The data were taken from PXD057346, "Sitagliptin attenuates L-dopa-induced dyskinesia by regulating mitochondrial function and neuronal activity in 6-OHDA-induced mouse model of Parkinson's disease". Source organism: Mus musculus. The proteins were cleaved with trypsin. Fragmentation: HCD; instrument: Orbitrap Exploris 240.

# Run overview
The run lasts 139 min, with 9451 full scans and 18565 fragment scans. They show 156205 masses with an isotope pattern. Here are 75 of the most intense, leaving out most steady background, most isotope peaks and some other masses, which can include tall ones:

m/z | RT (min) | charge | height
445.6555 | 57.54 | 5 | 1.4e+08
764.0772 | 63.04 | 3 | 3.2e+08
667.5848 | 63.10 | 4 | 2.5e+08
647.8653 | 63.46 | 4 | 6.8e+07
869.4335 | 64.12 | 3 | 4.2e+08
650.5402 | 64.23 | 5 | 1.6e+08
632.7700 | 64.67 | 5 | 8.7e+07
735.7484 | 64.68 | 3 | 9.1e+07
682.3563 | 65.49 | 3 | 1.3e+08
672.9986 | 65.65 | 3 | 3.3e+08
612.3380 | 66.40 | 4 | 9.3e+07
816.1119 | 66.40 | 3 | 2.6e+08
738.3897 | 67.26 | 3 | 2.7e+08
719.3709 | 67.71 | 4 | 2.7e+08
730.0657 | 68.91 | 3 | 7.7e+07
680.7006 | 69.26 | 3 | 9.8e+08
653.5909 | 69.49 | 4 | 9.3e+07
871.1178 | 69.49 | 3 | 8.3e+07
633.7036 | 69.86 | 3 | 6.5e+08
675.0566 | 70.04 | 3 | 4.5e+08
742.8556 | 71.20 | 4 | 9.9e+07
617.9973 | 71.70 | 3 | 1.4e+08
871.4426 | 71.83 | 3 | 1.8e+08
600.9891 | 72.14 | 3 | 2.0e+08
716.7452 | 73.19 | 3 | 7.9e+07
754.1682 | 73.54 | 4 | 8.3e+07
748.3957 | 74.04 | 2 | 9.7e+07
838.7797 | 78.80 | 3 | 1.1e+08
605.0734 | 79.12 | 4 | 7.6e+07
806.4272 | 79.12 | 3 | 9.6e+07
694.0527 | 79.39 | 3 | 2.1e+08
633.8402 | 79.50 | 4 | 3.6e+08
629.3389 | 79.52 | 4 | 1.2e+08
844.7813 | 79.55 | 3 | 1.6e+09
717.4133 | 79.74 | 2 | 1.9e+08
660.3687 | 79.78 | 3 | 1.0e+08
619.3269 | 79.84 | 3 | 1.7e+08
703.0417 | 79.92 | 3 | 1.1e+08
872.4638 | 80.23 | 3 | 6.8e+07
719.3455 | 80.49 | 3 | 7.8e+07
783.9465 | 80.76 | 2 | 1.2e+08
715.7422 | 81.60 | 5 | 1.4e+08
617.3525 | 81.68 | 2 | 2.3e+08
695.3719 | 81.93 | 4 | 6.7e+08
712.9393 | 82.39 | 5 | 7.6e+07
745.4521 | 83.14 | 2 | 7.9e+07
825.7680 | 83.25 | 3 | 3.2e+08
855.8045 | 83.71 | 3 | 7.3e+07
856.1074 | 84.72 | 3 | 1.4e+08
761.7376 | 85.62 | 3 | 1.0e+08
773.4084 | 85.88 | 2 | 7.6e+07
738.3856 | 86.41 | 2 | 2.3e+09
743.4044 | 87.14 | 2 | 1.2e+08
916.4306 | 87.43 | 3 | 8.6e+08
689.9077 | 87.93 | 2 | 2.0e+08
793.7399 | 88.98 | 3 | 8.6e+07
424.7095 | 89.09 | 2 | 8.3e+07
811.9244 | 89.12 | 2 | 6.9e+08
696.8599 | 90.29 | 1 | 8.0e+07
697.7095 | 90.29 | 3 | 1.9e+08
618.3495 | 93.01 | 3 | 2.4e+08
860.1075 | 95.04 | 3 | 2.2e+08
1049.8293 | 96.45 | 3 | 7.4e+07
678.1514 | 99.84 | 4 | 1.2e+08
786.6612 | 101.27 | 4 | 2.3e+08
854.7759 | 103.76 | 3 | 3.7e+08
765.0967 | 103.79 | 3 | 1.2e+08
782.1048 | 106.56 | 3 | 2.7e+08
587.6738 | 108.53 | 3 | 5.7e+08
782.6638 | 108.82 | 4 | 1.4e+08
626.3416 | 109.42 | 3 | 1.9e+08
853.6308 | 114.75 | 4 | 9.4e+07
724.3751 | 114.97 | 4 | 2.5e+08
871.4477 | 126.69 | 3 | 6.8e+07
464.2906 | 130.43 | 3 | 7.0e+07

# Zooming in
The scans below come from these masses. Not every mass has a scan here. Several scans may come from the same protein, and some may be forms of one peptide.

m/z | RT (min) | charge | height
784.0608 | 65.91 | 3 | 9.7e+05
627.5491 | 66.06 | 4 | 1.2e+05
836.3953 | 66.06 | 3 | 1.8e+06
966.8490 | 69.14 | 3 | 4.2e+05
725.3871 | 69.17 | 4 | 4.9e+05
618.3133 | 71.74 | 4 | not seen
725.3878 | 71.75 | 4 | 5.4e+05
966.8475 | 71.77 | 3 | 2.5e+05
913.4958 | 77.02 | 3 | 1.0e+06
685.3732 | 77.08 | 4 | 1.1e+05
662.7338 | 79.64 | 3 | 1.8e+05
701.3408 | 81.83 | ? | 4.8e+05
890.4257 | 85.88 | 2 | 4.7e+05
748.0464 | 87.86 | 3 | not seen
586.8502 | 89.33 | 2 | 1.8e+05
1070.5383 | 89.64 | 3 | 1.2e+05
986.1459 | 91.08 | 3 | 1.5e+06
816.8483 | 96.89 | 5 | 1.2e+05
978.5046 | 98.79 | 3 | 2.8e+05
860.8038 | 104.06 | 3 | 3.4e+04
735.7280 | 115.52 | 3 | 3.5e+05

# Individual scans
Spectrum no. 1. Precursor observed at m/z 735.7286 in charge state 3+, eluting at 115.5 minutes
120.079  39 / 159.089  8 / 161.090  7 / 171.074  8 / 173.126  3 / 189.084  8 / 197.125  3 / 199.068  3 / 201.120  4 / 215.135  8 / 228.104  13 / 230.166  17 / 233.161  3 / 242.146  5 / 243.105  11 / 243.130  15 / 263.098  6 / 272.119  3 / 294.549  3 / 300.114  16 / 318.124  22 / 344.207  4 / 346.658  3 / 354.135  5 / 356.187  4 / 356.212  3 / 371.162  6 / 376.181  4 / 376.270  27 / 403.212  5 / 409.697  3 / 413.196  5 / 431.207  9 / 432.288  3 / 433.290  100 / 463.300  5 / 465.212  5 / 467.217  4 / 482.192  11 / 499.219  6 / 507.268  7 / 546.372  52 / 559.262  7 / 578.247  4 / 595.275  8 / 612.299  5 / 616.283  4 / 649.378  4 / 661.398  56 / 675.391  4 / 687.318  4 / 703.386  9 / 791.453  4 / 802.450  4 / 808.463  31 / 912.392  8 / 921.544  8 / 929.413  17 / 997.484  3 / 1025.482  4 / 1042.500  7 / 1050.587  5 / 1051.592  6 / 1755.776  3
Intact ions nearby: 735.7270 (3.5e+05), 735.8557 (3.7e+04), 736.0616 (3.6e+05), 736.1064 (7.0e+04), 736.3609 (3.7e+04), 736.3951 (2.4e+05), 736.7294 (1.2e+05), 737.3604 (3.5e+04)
Fragment assignments:
  120.079 immonium F
  161.090 a2
  171.074 b2-H2O
  189.084 b2
  215.135 internal EI-CO
  230.166 tag ion
  242.146 internal IQ
  243.105 internal NQ
  243.130 internal EI
  263.098 internal FD
  300.114 b3-H2O
  318.124 b3
  356.187 internal NQL
  356.212 internal LLE
  371.162 internal QGAN
  376.181 internal LFD
  376.270 y1
  403.212 a4
  413.196 b4-H2O
  431.207 b4
  433.290 y2
  546.372 y3
  559.262 b5
  616.283 b6
  661.398 y4
  687.318 b7
  808.463 y5
  912.392 b9-NH3
  921.544 y6
  929.413 b9
  1025.482 b10-NH3
  1042.500 b10
  1050.587 y7
  1051.592 y7 M+1
Likeliest peptide: TSEIQGANQLLELFDLGK[TMT6plex]
Chance of being right: 99%
Protein: Magnesium-dependent phosphatase 1 (Mdp1, Q9D967)

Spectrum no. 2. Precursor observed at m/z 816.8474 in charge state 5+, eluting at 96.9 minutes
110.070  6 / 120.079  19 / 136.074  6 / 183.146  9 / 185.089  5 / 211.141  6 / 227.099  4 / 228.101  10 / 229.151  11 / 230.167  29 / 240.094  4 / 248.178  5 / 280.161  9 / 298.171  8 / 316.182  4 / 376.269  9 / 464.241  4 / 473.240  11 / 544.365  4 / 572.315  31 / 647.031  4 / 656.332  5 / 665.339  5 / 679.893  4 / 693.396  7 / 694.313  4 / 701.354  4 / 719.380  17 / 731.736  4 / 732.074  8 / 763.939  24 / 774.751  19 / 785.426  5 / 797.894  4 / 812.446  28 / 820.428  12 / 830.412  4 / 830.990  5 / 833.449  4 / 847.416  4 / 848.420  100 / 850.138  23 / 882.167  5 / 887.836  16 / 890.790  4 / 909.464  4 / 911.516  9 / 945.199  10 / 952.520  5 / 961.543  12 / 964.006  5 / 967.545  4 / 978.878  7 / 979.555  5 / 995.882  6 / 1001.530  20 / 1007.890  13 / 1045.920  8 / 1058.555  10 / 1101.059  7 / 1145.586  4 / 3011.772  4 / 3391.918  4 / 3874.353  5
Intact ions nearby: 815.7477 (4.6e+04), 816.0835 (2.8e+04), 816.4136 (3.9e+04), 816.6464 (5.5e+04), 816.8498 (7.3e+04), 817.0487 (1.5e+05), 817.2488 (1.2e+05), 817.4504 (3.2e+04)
Fragment assignments:
  120.079 immonium F
  183.146 internal PL-CO
  211.141 internal PL
  227.099 internal EP
  230.167 tag ion
  280.161 internal PLS-H2O
  298.171 internal PLS
  376.269 y1
  572.315 b3
  679.893 y8^2
  693.396 y15^3
  719.380 b4
  731.736 y16^3
  732.074 y16^3 M+1
  763.939 y10^2
  774.751 y17^3
  812.446 y18^3
  820.428 a5
  830.412 b5-H2O
  833.449 y5
  848.420 b5
  850.138 y19^3
  887.836 y20^3
  911.516 y21^3
  945.199 y22^3
  961.543 y14^2
  978.878 y23^3
  1001.530 y7
  1007.890 y24^3
  1058.555 b7
  1145.586 b8
Likeliest peptide: [TMT6plex]-NLDFEPLSTTALILEDRPANLPAK[TMT6plex]PAEEAQK[TMT6plex] with an M+1 precursor
Chance of being right: 90%
Protein: TBC1 domain family member 14 (Tbc1d14, Q8CGA2)

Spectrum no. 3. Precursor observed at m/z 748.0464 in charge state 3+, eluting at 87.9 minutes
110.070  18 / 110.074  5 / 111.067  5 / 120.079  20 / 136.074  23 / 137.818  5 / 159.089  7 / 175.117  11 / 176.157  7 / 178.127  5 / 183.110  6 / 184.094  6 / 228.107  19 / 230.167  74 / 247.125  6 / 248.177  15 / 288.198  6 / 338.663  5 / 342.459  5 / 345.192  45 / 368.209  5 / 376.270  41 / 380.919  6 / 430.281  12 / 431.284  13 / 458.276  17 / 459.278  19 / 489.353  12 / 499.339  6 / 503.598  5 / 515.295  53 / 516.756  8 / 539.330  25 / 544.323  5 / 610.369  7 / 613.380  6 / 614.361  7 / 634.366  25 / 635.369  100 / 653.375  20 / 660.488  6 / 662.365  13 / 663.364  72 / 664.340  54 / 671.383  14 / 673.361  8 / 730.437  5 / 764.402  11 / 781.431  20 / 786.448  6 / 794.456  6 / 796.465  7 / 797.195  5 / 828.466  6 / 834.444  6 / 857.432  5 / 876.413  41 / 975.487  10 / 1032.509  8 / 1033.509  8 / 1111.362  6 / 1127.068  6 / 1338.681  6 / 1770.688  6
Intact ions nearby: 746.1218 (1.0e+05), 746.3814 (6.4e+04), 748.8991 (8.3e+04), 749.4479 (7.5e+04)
Fragment assignments:
  120.079 immonium F
  136.074 immonium Y
  230.167 tag ion
  376.270 y1
  539.330 y2
  653.375 y3
  664.340 b4
  764.402 y4-NH3
  781.431 y4
  876.413 b6
  975.487 b7
  1032.509 b8
  1033.509 b8 M+1
Likeliest peptide: [TMT6plex]-TAFDPDVGMNALQNYK[TMT6plex]
Chance of being right: 99%
Protein: Protocadherin gamma A3 (Pcdhga3, Q91XY5)

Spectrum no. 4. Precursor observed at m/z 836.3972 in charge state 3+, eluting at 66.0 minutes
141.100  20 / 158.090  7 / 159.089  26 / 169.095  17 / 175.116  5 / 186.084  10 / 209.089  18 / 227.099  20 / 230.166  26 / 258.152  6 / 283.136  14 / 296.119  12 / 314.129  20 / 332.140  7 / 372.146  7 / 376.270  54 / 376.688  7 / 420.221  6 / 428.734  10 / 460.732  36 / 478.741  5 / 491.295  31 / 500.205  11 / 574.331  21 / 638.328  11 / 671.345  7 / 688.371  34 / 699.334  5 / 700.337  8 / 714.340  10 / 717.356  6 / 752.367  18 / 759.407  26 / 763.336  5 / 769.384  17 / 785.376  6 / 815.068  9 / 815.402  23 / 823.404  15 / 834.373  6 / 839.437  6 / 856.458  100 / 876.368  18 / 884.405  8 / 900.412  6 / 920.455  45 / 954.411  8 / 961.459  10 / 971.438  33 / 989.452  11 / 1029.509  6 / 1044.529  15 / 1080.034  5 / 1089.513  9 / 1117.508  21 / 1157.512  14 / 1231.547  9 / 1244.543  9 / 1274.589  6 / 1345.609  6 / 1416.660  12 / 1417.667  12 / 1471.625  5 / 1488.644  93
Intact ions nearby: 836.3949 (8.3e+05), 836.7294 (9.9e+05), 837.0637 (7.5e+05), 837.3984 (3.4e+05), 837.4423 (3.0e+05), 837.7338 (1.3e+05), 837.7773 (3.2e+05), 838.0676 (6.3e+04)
Fragment assignments:
  141.100 internal PA-CO
  158.090 internal NA-CO
  159.089 immonium W
  169.095 internal PA
  186.084 internal NA
  227.099 b2-H2O
  230.166 tag ion
  283.136 internal PAN
  314.129 b3-H2O
  332.140 b3
  372.146 internal NAAD
  376.270 y1
  376.688 y4^2
  428.734 y6-CH4SO^2
  460.732 y6^2
  491.295 y2
  500.205 b4-H2O
  574.331 y3-CH4SO
  638.328 y3
  688.371 y4-CH4SO
  752.367 y4
  759.407 y5-CH4SO
  823.404 y5
  834.373 b15-NH3^2
  856.458 y6-CH4SO
  876.368 b7
  920.455 y6
  961.459 a8
  971.438 b8-H2O
  989.452 b8
  1089.513 a9
  1117.508 b9
  1231.547 b10
  1471.625 b13-NH3
  1488.644 b13
Likeliest peptide: [Acetyl]-TTSWSDRLQNAADVPANM[Oxidation]DK[TMT6plex]
Chance of being right: 99%
Protein: Cytosolic purine 5'-nucleotidase (Nt5c2, Q3V1L4)

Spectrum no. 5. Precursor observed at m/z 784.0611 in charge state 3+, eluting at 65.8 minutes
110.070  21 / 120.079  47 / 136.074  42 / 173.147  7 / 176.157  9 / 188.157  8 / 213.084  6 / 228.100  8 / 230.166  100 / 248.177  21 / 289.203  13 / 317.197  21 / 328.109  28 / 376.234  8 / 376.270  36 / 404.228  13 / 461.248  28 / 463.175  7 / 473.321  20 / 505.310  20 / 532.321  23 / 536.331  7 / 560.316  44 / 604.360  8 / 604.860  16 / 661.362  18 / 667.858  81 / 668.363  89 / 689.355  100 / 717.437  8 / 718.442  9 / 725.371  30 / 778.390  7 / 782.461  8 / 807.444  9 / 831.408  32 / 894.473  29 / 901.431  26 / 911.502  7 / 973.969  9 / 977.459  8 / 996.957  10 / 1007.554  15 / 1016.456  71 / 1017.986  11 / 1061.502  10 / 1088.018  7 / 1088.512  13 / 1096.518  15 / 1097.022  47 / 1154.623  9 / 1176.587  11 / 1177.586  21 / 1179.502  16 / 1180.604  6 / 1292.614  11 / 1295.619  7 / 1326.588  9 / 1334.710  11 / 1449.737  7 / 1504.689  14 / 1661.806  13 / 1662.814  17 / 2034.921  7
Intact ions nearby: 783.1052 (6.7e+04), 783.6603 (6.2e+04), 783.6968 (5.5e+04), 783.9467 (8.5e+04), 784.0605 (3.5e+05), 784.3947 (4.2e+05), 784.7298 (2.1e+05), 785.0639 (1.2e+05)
Fragment assignments:
  120.079 immonium F
  136.074 immonium Y
  213.084 internal PD
  230.166 tag ion
  289.203 a1
  317.197 b1
  328.109 internal PDD
  376.234 a2
  376.270 y1
  404.228 b2
  461.248 b3
  505.310 y2
  532.321 a4
  560.316 b4
  661.362 a5
  667.858 y8^2
  668.363 y8^2 M+1
  689.355 b5
  725.371 y9^2
  778.390 p-NH3^3
  807.444 y4-NH3
  831.408 y11^2
  894.473 y5-NH3
  901.431 b7
  911.502 y5
  973.969 y14^2
  1007.554 y6-NH3
  1016.456 b8
  1154.623 y7-NH3
  1326.588 b10
  1334.710 y8
  1449.737 y9
  1661.806 y11
  1662.814 y11 M+1
Likeliest peptide: [TMT6plex]-SSGVEPDDYFLSRYEK[TMT6plex]
Chance of being right: 99%
Protein: Nuclease EXOG, mitochondrial (Exog, Q8C163)

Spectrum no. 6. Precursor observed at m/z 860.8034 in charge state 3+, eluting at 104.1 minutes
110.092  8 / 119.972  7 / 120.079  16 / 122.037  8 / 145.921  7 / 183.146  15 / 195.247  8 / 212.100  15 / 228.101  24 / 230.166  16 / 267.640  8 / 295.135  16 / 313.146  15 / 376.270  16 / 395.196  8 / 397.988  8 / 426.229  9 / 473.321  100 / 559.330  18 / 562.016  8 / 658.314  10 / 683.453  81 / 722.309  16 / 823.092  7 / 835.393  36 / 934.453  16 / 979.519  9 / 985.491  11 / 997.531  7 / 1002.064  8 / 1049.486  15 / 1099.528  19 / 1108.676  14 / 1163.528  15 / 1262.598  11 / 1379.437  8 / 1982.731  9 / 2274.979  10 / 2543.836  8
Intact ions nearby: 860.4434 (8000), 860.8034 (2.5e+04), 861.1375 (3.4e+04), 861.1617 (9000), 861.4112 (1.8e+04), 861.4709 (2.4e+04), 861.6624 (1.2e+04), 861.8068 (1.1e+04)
Fragment assignments:
  212.100 internal PN
  230.166 tag ion
  295.135 internal PNT-H2O
  313.146 internal PNT
  376.270 y1
  426.229 internal LPNT
  473.321 y2
  658.314 b4-CH4SO
  683.453 y4
  722.309 b4
  835.393 b5
  934.453 b6
  985.491 b7-CH4SO
  1049.486 b7
  1099.528 b8-CH4SO
  1108.676 y8
  1163.528 b8
  1262.598 b9
Likeliest peptide: [TMT6plex]-M[Oxidation]EDTLVN[Deamidated]NVPLPNTLPLPK[TMT6plex]
Chance of being right: 95%
Protein: Protein PRRC2C (Prrc2c, Q3TLH4)

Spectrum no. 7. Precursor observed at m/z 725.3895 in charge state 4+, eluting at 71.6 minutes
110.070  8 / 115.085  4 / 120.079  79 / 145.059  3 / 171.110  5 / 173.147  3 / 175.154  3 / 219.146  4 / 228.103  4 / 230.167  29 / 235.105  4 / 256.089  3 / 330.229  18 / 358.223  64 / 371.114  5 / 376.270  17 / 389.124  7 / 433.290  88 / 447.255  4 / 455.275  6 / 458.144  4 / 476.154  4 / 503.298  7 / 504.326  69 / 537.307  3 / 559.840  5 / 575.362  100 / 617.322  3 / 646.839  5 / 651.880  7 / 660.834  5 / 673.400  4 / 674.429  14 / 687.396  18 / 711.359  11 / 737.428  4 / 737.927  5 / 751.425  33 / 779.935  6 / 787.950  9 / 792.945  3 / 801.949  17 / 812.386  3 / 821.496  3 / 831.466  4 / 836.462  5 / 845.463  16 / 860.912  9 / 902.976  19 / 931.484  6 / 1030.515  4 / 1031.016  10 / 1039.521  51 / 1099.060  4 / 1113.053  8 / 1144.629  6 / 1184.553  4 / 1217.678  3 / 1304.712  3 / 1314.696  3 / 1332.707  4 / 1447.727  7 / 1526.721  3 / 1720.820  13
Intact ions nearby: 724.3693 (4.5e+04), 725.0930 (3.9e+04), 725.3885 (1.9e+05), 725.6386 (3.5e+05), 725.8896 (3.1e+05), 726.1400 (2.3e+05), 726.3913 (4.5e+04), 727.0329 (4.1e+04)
Fragment assignments:
  120.079 immonium F
  171.110 internal VA
  230.167 tag ion
  330.229 a1
  358.223 b1
  376.270 y1
  389.124 internal N[Deamidated]GTD
  433.290 y2
  455.275 b2
  503.298 b7^2
  504.326 y3
  559.840 b8^2
  575.362 y4
  651.880 b10^2
  674.429 y5
  687.396 b11^2
  751.425 b12^2
  792.945 b13-H2O^2
  801.949 b13^2
  821.496 y6
  836.462 b14-H2O^2
  845.463 b14^2
  902.976 b15^2
  931.484 b16^2
  1030.515 b18-H2O^2
  1031.016 b18-NH3^2
  1039.521 b18^2
  1113.053 b19^2
Likeliest peptide: [TMT6plex]-QPPPSIRLPSAQTSN[Deamidated]GTDFVAAGK[TMT6plex]
Chance of being right: 98%
Protein: Protein PRRC2C (Prrc2c, Q3TLH4)

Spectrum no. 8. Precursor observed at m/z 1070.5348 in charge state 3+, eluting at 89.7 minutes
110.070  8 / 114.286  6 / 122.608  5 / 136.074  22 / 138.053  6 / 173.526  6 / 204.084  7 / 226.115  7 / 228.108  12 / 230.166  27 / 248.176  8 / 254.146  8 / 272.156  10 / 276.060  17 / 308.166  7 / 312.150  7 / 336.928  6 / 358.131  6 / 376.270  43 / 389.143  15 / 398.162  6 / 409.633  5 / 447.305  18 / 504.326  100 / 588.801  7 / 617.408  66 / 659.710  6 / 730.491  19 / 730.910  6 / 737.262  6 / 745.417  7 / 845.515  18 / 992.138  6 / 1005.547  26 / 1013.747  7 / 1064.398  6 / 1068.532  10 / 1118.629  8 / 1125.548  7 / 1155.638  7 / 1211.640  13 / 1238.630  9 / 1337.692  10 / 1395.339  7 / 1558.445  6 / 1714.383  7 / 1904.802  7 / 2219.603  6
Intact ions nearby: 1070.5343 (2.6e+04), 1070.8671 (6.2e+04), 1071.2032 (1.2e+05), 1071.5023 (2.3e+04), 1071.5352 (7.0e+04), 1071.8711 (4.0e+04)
Fragment assignments:
  110.070 immonium H
  136.074 immonium Y
  230.166 tag ion
  254.146 b3-H2O
  272.156 b3
  276.060 internal C[Carbamidomethyl]D
  308.166 internal HGI
  376.270 y1
  389.143 internal IC[Carbamidomethyl]D
  447.305 y2
  504.326 y3
  617.408 y4
  730.491 y5
  845.515 y6
  1005.547 y7
  1068.532 b10
  1118.629 y8
  1125.548 b11
  1238.630 b12
  1337.692 b13
Likeliest peptide: IGTYTGPLQHGIVYSGGSSDTIC[Carbamidomethyl]DLLGAK[TMT6plex]
Chance of being right: 90%
Protein: Cytosolic purine 5'-nucleotidase (Nt5c2, Q3V1L4)

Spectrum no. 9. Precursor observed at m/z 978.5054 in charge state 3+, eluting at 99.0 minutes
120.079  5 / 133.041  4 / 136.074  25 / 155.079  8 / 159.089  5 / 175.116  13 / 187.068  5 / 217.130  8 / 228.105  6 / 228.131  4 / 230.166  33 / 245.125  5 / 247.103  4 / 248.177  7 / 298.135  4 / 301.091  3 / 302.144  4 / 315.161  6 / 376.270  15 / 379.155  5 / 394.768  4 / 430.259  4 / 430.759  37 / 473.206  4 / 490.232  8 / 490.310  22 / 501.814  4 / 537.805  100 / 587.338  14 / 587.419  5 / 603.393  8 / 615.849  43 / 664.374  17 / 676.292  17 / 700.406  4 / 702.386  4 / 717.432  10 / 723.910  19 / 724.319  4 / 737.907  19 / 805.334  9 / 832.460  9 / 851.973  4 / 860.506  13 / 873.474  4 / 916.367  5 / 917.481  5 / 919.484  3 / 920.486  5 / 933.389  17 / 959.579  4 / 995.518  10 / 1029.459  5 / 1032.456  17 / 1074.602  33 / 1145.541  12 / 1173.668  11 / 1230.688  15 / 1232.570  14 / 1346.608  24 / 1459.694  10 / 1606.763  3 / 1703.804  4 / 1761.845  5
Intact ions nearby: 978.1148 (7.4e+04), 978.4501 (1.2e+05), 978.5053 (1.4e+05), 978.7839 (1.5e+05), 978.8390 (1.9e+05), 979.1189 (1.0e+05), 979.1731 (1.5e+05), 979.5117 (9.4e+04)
Fragment assignments:
  120.079 immonium F
  155.079 internal GP
  159.089 immonium W
  175.116 y1
  187.068 internal EG
  217.130 internal PF-CO
  228.131 internal LN
  230.166 tag ion
  245.125 internal PF
  302.144 internal GPF
  315.161 internal LNS
  430.759 b4^2
  473.206 y3-NH3
  490.232 y3
  537.805 b6^2
  587.338 b7^2
  587.419 b1
  615.849 b8^2
  664.374 b9^2
  676.292 y5
  737.907 b10^2
  805.334 y6
  860.506 b4
  916.367 y7-NH3
  933.389 y7
  959.579 b5
  1032.456 y8
  1074.602 b6
  1145.541 y9
  1173.668 b7
  1230.688 b8
  1232.570 y10
  1346.608 y11
  1459.694 y12
  1606.763 y13
  1703.804 y14
Likeliest peptide: [TMT6plex]-K[TMT6plex]GTDVDVGPFLNSLVQEGEWER
Chance of being right: 99%
Protein: GATOR2 complex protein MIOS (Mios, Q8VE19)

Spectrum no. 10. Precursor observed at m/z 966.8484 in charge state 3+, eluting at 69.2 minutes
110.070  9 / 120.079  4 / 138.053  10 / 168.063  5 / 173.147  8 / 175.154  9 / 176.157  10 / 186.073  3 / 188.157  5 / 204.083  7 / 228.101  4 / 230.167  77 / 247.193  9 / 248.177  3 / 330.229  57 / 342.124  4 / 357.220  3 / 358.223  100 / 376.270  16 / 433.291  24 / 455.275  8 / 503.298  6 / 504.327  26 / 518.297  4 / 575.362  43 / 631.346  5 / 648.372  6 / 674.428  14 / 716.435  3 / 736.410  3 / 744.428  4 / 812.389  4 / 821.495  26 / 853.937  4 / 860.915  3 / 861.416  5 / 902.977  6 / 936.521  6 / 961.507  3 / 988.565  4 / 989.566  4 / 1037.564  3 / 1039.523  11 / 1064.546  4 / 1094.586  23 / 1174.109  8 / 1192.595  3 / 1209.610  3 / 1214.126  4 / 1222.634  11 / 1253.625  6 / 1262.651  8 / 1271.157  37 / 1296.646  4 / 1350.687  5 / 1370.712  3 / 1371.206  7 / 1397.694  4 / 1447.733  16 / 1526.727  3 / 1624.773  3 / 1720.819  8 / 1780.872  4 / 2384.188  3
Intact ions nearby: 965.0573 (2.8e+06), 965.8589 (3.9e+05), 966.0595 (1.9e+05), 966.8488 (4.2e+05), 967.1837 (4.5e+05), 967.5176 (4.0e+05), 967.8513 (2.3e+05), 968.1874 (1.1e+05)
Same neutral mass as scan 7, in a different charge state, but 2 min earlier. Recurring here: scan 7's b15^2, b18^2, y1, y2, y3, y4, y5 and y6.
Fragment assignments:
  120.079 immonium F
  230.167 tag ion
  330.229 a1
  357.220 internal SIR
  358.223 b1
  376.270 y1
  433.291 y2
  455.275 b2
  503.298 b7^2
  504.327 y3
  575.362 y4
  648.372 internal PPPSIR
  674.428 y5
  736.410 b5
  821.495 y6
  902.977 b15^2
  936.521 y7
  988.565 b7-NH3
  989.566 b7-NH3 M+1
  1037.564 y8
  1039.523 b18^2
  1094.586 y9
  1174.109 y21^2
  1192.595 y10-NH3
  1209.610 y10
  1214.126 y22-NH3^2
  1222.634 y22^2
  1253.625 b23-NH3^2
  1262.651 y23-NH3^2
  1271.157 y23^2
  1296.646 y11
  1397.694 y12
  1780.872 y16
Likeliest peptide: [TMT6plex]-QPPPSIRLPSAQTSN[Deamidated]GTDFVAAGK[TMT6plex]
Chance of being right: 99%
Protein: Protein PRRC2C (Prrc2c, Q3TLH4)

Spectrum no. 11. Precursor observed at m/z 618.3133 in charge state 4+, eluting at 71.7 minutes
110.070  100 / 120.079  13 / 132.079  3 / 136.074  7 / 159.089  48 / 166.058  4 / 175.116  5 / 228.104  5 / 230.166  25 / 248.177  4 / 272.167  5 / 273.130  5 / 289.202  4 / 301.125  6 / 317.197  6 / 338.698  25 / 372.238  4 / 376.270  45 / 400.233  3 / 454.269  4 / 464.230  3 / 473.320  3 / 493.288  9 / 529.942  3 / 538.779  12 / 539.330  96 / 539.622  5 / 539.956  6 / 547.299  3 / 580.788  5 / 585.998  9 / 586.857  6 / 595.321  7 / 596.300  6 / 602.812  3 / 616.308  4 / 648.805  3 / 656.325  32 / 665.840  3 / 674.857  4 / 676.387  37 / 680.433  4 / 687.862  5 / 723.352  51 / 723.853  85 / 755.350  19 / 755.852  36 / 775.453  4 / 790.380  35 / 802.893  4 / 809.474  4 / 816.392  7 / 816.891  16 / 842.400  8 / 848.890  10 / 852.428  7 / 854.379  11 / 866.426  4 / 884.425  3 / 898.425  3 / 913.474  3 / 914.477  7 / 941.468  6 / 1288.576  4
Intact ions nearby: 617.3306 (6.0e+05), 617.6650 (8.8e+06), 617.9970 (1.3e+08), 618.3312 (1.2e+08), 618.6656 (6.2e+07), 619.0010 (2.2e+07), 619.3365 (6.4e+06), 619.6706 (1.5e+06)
Fragment assignments:
  110.070 immonium H
  120.079 immonium F
  136.074 immonium Y
  159.089 immonium W
  230.166 tag ion
  273.130 internal HY-CO
  289.202 a1
  301.125 internal HY
  317.197 b1
  338.698 y3^2
  376.270 y1
  400.233 b2-CH4SO
  464.230 b2
  538.779 y6^2
  539.330 y2
  539.622 y11^3
  539.956 y11^3 M+1
  547.299 b3-CH4SO
  676.387 y3
  755.350 b11^2
  775.453 y4
  790.380 b5-CH4SO
  854.379 b5
Likeliest peptide: [TMT6plex]-SM[Oxidation]FQDVRDAVDWVHYK[TMT6plex]
Chance of being right: 99%
Protein: Cytosolic purine 5'-nucleotidase (Nt5c2, Q3V1L4)

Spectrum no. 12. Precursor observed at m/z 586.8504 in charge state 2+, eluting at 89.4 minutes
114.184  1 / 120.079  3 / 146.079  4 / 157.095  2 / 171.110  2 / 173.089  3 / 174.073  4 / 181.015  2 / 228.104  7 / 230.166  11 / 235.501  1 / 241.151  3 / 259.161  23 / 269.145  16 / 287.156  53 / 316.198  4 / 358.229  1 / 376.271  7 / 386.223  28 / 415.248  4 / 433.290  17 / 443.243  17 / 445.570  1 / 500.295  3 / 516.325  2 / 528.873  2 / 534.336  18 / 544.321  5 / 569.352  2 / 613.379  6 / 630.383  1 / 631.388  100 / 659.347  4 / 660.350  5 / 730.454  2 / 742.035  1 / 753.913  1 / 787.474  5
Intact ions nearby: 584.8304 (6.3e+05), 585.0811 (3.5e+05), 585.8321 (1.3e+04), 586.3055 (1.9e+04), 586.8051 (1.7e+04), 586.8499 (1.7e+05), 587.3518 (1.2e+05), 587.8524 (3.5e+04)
Fragment assignments:
  230.166 tag ion
  316.198 y4^2
  376.271 y1
  433.290 y2
  516.325 y3-H2O
  534.336 y3
  613.379 y4-H2O
  631.388 y4
Likeliest peptide: [TMT6plex]-GTPGPTGK[TMT6plex]
Chance of being right: 90%
Protein: Collagen type V alpha 3 chain (Col5a3, Q9JLI2)

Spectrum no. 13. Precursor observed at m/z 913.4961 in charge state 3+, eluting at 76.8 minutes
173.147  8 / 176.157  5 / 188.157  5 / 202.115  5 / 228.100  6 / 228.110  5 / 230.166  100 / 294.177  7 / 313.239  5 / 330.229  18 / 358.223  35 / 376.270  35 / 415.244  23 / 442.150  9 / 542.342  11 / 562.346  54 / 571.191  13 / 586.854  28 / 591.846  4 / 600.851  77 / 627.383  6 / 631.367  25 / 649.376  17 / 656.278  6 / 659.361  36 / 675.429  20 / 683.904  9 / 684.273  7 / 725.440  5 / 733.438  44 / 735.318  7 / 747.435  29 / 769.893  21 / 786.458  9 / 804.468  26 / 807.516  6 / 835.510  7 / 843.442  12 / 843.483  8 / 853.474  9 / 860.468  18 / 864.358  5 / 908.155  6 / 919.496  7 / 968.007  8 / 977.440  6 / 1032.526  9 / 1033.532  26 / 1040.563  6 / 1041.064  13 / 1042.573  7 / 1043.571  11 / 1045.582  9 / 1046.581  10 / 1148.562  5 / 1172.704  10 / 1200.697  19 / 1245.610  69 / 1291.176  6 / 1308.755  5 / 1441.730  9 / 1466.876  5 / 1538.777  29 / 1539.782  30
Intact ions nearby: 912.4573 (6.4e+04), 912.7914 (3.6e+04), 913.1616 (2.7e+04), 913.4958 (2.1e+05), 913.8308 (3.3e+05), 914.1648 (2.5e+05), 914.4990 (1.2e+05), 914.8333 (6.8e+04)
Fragment assignments:
  230.166 tag ion
  294.177 internal PPV
  330.229 a1
  358.223 b1
  376.270 y1
  415.244 b2
  442.150 internal PDND
  542.342 internal PSK[TMT6plex]
  562.346 y2
  571.191 internal PDNDE
  591.846 b7-H2O^2
  600.851 b7^2
  631.367 a4
  649.376 b8^2
  659.361 b4
  675.429 y3
  684.273 internal PDNDEI
  747.435 b10^2
  769.893 y11^2
  786.458 y4-H2O
  804.468 y4
  835.510 internal PSK[TMT6plex]PPV
  843.442 b6
  853.474 b12^2
  919.496 y5
  968.007 b14^2
  1032.526 b15^2
  1033.532 y6
  1040.563 y14^2
  1041.064 y14^2 M+1
  1148.562 y7
  1172.704 a7
  1200.697 b7
  1245.610 y8
  1441.730 y10
  1538.777 y11
  1539.782 y11 M+1
Likeliest peptide: [TMT6plex]-QGPFPSK[TMT6plex]PPVPDNDEIWK[TMT6plex]
Chance of being right: 99%
Protein: Protein PRRC2C (Prrc2c, Q3TLH4)

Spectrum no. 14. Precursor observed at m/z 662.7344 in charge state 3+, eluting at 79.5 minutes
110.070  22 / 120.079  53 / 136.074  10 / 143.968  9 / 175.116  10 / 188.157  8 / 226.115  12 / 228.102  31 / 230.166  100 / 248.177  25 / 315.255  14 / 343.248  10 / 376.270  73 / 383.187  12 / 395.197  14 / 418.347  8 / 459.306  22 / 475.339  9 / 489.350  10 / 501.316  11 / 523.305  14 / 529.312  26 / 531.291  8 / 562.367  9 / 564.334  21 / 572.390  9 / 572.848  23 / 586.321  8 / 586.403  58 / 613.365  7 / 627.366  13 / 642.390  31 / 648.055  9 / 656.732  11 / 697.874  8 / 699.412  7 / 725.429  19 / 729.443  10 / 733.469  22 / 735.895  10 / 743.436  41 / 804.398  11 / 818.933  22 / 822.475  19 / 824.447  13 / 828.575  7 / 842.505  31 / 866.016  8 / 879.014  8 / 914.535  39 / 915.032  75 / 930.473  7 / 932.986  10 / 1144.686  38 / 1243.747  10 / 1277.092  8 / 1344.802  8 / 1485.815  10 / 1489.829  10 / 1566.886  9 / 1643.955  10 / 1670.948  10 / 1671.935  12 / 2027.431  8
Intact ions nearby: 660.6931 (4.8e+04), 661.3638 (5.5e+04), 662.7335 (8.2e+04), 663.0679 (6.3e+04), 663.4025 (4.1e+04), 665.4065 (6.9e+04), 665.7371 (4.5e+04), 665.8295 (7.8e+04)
Fragment assignments:
  120.079 immonium F
  230.166 tag ion
  315.255 a1
  343.248 b1
  376.270 y1
  489.350 y2
  501.316 a3
  529.312 b3
  564.334 y8-NH3^2
  572.848 y8^2
  586.403 y3
  627.366 b10^2
  642.390 b4
  656.732 p-H2O^3
  725.429 b5-H2O
  729.443 y11^2
  733.469 y4
  743.436 b5
  822.475 y13^2
  842.505 b6
  1144.686 y8
  1243.747 y9
  1344.802 y10
  1643.955 y13
Likeliest peptide: [TMT6plex]-IGELTVPGTRFPLK[TMT6plex]
Chance of being right: 99%
Protein: Protocadherin gamma A3 (Pcdhga3, Q91XY5)

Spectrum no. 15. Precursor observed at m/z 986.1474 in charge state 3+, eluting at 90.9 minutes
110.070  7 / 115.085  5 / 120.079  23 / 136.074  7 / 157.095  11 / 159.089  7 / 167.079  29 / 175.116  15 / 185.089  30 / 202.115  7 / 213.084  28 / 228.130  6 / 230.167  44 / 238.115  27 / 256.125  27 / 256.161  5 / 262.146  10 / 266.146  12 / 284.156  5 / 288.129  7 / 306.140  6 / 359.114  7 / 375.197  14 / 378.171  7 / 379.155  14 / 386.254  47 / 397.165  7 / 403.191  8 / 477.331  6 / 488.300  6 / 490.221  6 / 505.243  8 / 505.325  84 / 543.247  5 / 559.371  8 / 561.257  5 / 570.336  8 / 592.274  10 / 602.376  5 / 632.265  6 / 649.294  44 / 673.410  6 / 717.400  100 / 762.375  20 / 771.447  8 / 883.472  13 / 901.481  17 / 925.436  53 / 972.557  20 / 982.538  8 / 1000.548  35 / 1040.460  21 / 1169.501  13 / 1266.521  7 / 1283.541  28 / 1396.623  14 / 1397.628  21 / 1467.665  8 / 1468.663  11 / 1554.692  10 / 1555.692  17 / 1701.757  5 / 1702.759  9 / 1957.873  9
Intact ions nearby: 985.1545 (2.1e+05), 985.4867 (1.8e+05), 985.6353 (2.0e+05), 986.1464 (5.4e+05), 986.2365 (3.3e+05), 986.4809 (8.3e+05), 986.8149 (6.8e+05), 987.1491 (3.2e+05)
Fragment assignments:
  120.079 immonium F
  136.074 immonium Y
  157.095 internal PS-CO
  159.089 immonium W
  167.079 internal PS-H2O
  175.116 y1
  185.089 internal PS
  213.084 internal PD
  228.130 internal LN
  230.167 tag ion
  238.115 internal PSA-H2O
  256.125 internal PSA
  262.146 y2
  266.146 internal PSV-H2O
  284.156 internal PSV
  288.129 y5-NH3^2
  306.140 internal SAF
  359.114 internal NED
  397.165 internal PDPS
  403.191 internal PSAF
  477.331 a2
  488.300 b2-NH3
  490.221 internal PSAFS
  505.243 y4
  505.325 b2
  561.257 internal PSAFSA
  570.336 internal K[TMT6plex]PD
  592.274 y5
  602.376 b3
  632.265 y6-NH3
  649.294 y6
  717.400 b4
  762.375 y7
  883.472 b6-H2O
  901.481 b6
  925.436 y8
  972.557 a7
  982.538 b7-H2O
  1000.548 b7
  1040.460 y9
  1169.501 y10
  1266.521 y11-NH3
  1283.541 y11
  1396.623 y12
  1397.628 y12 M+1
  1467.665 y13
  1468.663 y13 M+1
  1554.692 y14
  1555.692 y14 M+1
  1701.757 y15
  1702.759 y15 M+1
Likeliest peptide: FK[TMT6plex]PDPSVPSAFSALNEDYIGSGWSR
Chance of being right: 99%
Protein: Nuclease EXOG, mitochondrial (Exog, Q8C163)

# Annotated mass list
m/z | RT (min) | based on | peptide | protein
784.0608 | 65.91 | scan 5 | [TMT6plex]-SSGVEPDDYFLSRYEK[TMT6plex] | Exog
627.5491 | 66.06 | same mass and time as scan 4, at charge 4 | [Acetyl]-TTSWSDRLQNAADVPANM[Oxidation]DK[TMT6plex] | Nt5c2
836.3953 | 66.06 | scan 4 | [Acetyl]-TTSWSDRLQNAADVPANM[Oxidation]DK[TMT6plex] | Nt5c2
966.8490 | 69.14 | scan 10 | [TMT6plex]-QPPPSIRLPSAQTSN[Deamidated]GTDFVAAGK[TMT6plex] | Prrc2c
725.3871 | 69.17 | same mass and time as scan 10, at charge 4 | [TMT6plex]-QPPPSIRLPSAQTSN[Deamidated]GTDFVAAGK[TMT6plex] | Prrc2c
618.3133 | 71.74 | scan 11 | [TMT6plex]-SM[Oxidation]FQDVRDAVDWVHYK[TMT6plex] | Nt5c2
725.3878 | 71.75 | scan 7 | [TMT6plex]-QPPPSIRLPSAQTSN[Deamidated]GTDFVAAGK[TMT6plex] | Prrc2c
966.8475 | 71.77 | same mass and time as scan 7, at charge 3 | [TMT6plex]-QPPPSIRLPSAQTSN[Deamidated]GTDFVAAGK[TMT6plex] | Prrc2c
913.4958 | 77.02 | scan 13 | [TMT6plex]-QGPFPSK[TMT6plex]PPVPDNDEIWK[TMT6plex] | Prrc2c
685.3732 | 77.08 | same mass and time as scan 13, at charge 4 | [TMT6plex]-QGPFPSK[TMT6plex]PPVPDNDEIWK[TMT6plex] | Prrc2c
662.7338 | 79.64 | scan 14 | [TMT6plex]-IGELTVPGTRFPLK[TMT6plex] | Pcdhga3
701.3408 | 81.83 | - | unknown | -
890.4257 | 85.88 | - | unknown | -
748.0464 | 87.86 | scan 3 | [TMT6plex]-TAFDPDVGMNALQNYK[TMT6plex] | Pcdhga3
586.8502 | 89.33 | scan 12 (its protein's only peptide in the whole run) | [TMT6plex]-GTPGPTGK[TMT6plex] | Col5a3 (rests on one peptide)
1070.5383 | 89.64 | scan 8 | IGTYTGPLQHGIVYSGGSSDTIC[Carbamidomethyl]DLLGAK[TMT6plex] | Nt5c2
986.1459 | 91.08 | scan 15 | FK[TMT6plex]PDPSVPSAFSALNEDYIGSGWSR | Exog
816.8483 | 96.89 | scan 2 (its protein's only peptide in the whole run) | [TMT6plex]-NLDFEPLSTTALILEDRPANLPAK[TMT6plex]PAEEAQK[TMT6plex] with an M+1 precursor | Tbc1d14 (rests on one peptide)
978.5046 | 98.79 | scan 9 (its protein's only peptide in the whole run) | [TMT6plex]-K[TMT6plex]GTDVDVGPFLNSLVQEGEWER | Mios (rests on one peptide)
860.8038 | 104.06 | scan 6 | [TMT6plex]-M[Oxidation]EDTLVN[Deamidated]NVPLPNTLPLPK[TMT6plex] | Prrc2c
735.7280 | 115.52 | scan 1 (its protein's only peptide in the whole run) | TSEIQGANQLLELFDLGK[TMT6plex] | Mdp1 (rests on one peptide)

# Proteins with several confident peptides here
- Scans 3 and 14: 2 peptides of Protocadherin gamma A3 (Pcdhga3, Q91XY5). These scans cover residues 139-168 of its 928 residues.
- Scans 4, 8 and 11: 3 peptides of Cytosolic purine 5'-nucleotidase (Nt5c2, Q3V1L4). These scans cover residues 2-21, 196-211 and 314-342 of its 560 residues.
- Scans 5 and 15: 2 peptides of Nuclease EXOG, mitochondrial (Exog, Q8C163). These scans cover residues 114-138 and 334-349 of its 368 residues.
- Scans 6, 7, 10 and 13: 3 peptides of Protein PRRC2C (Prrc2c, Q3TLH4). These scans cover residues 430-447, 1905-1928 and 2160-2178 of its 2846 residues.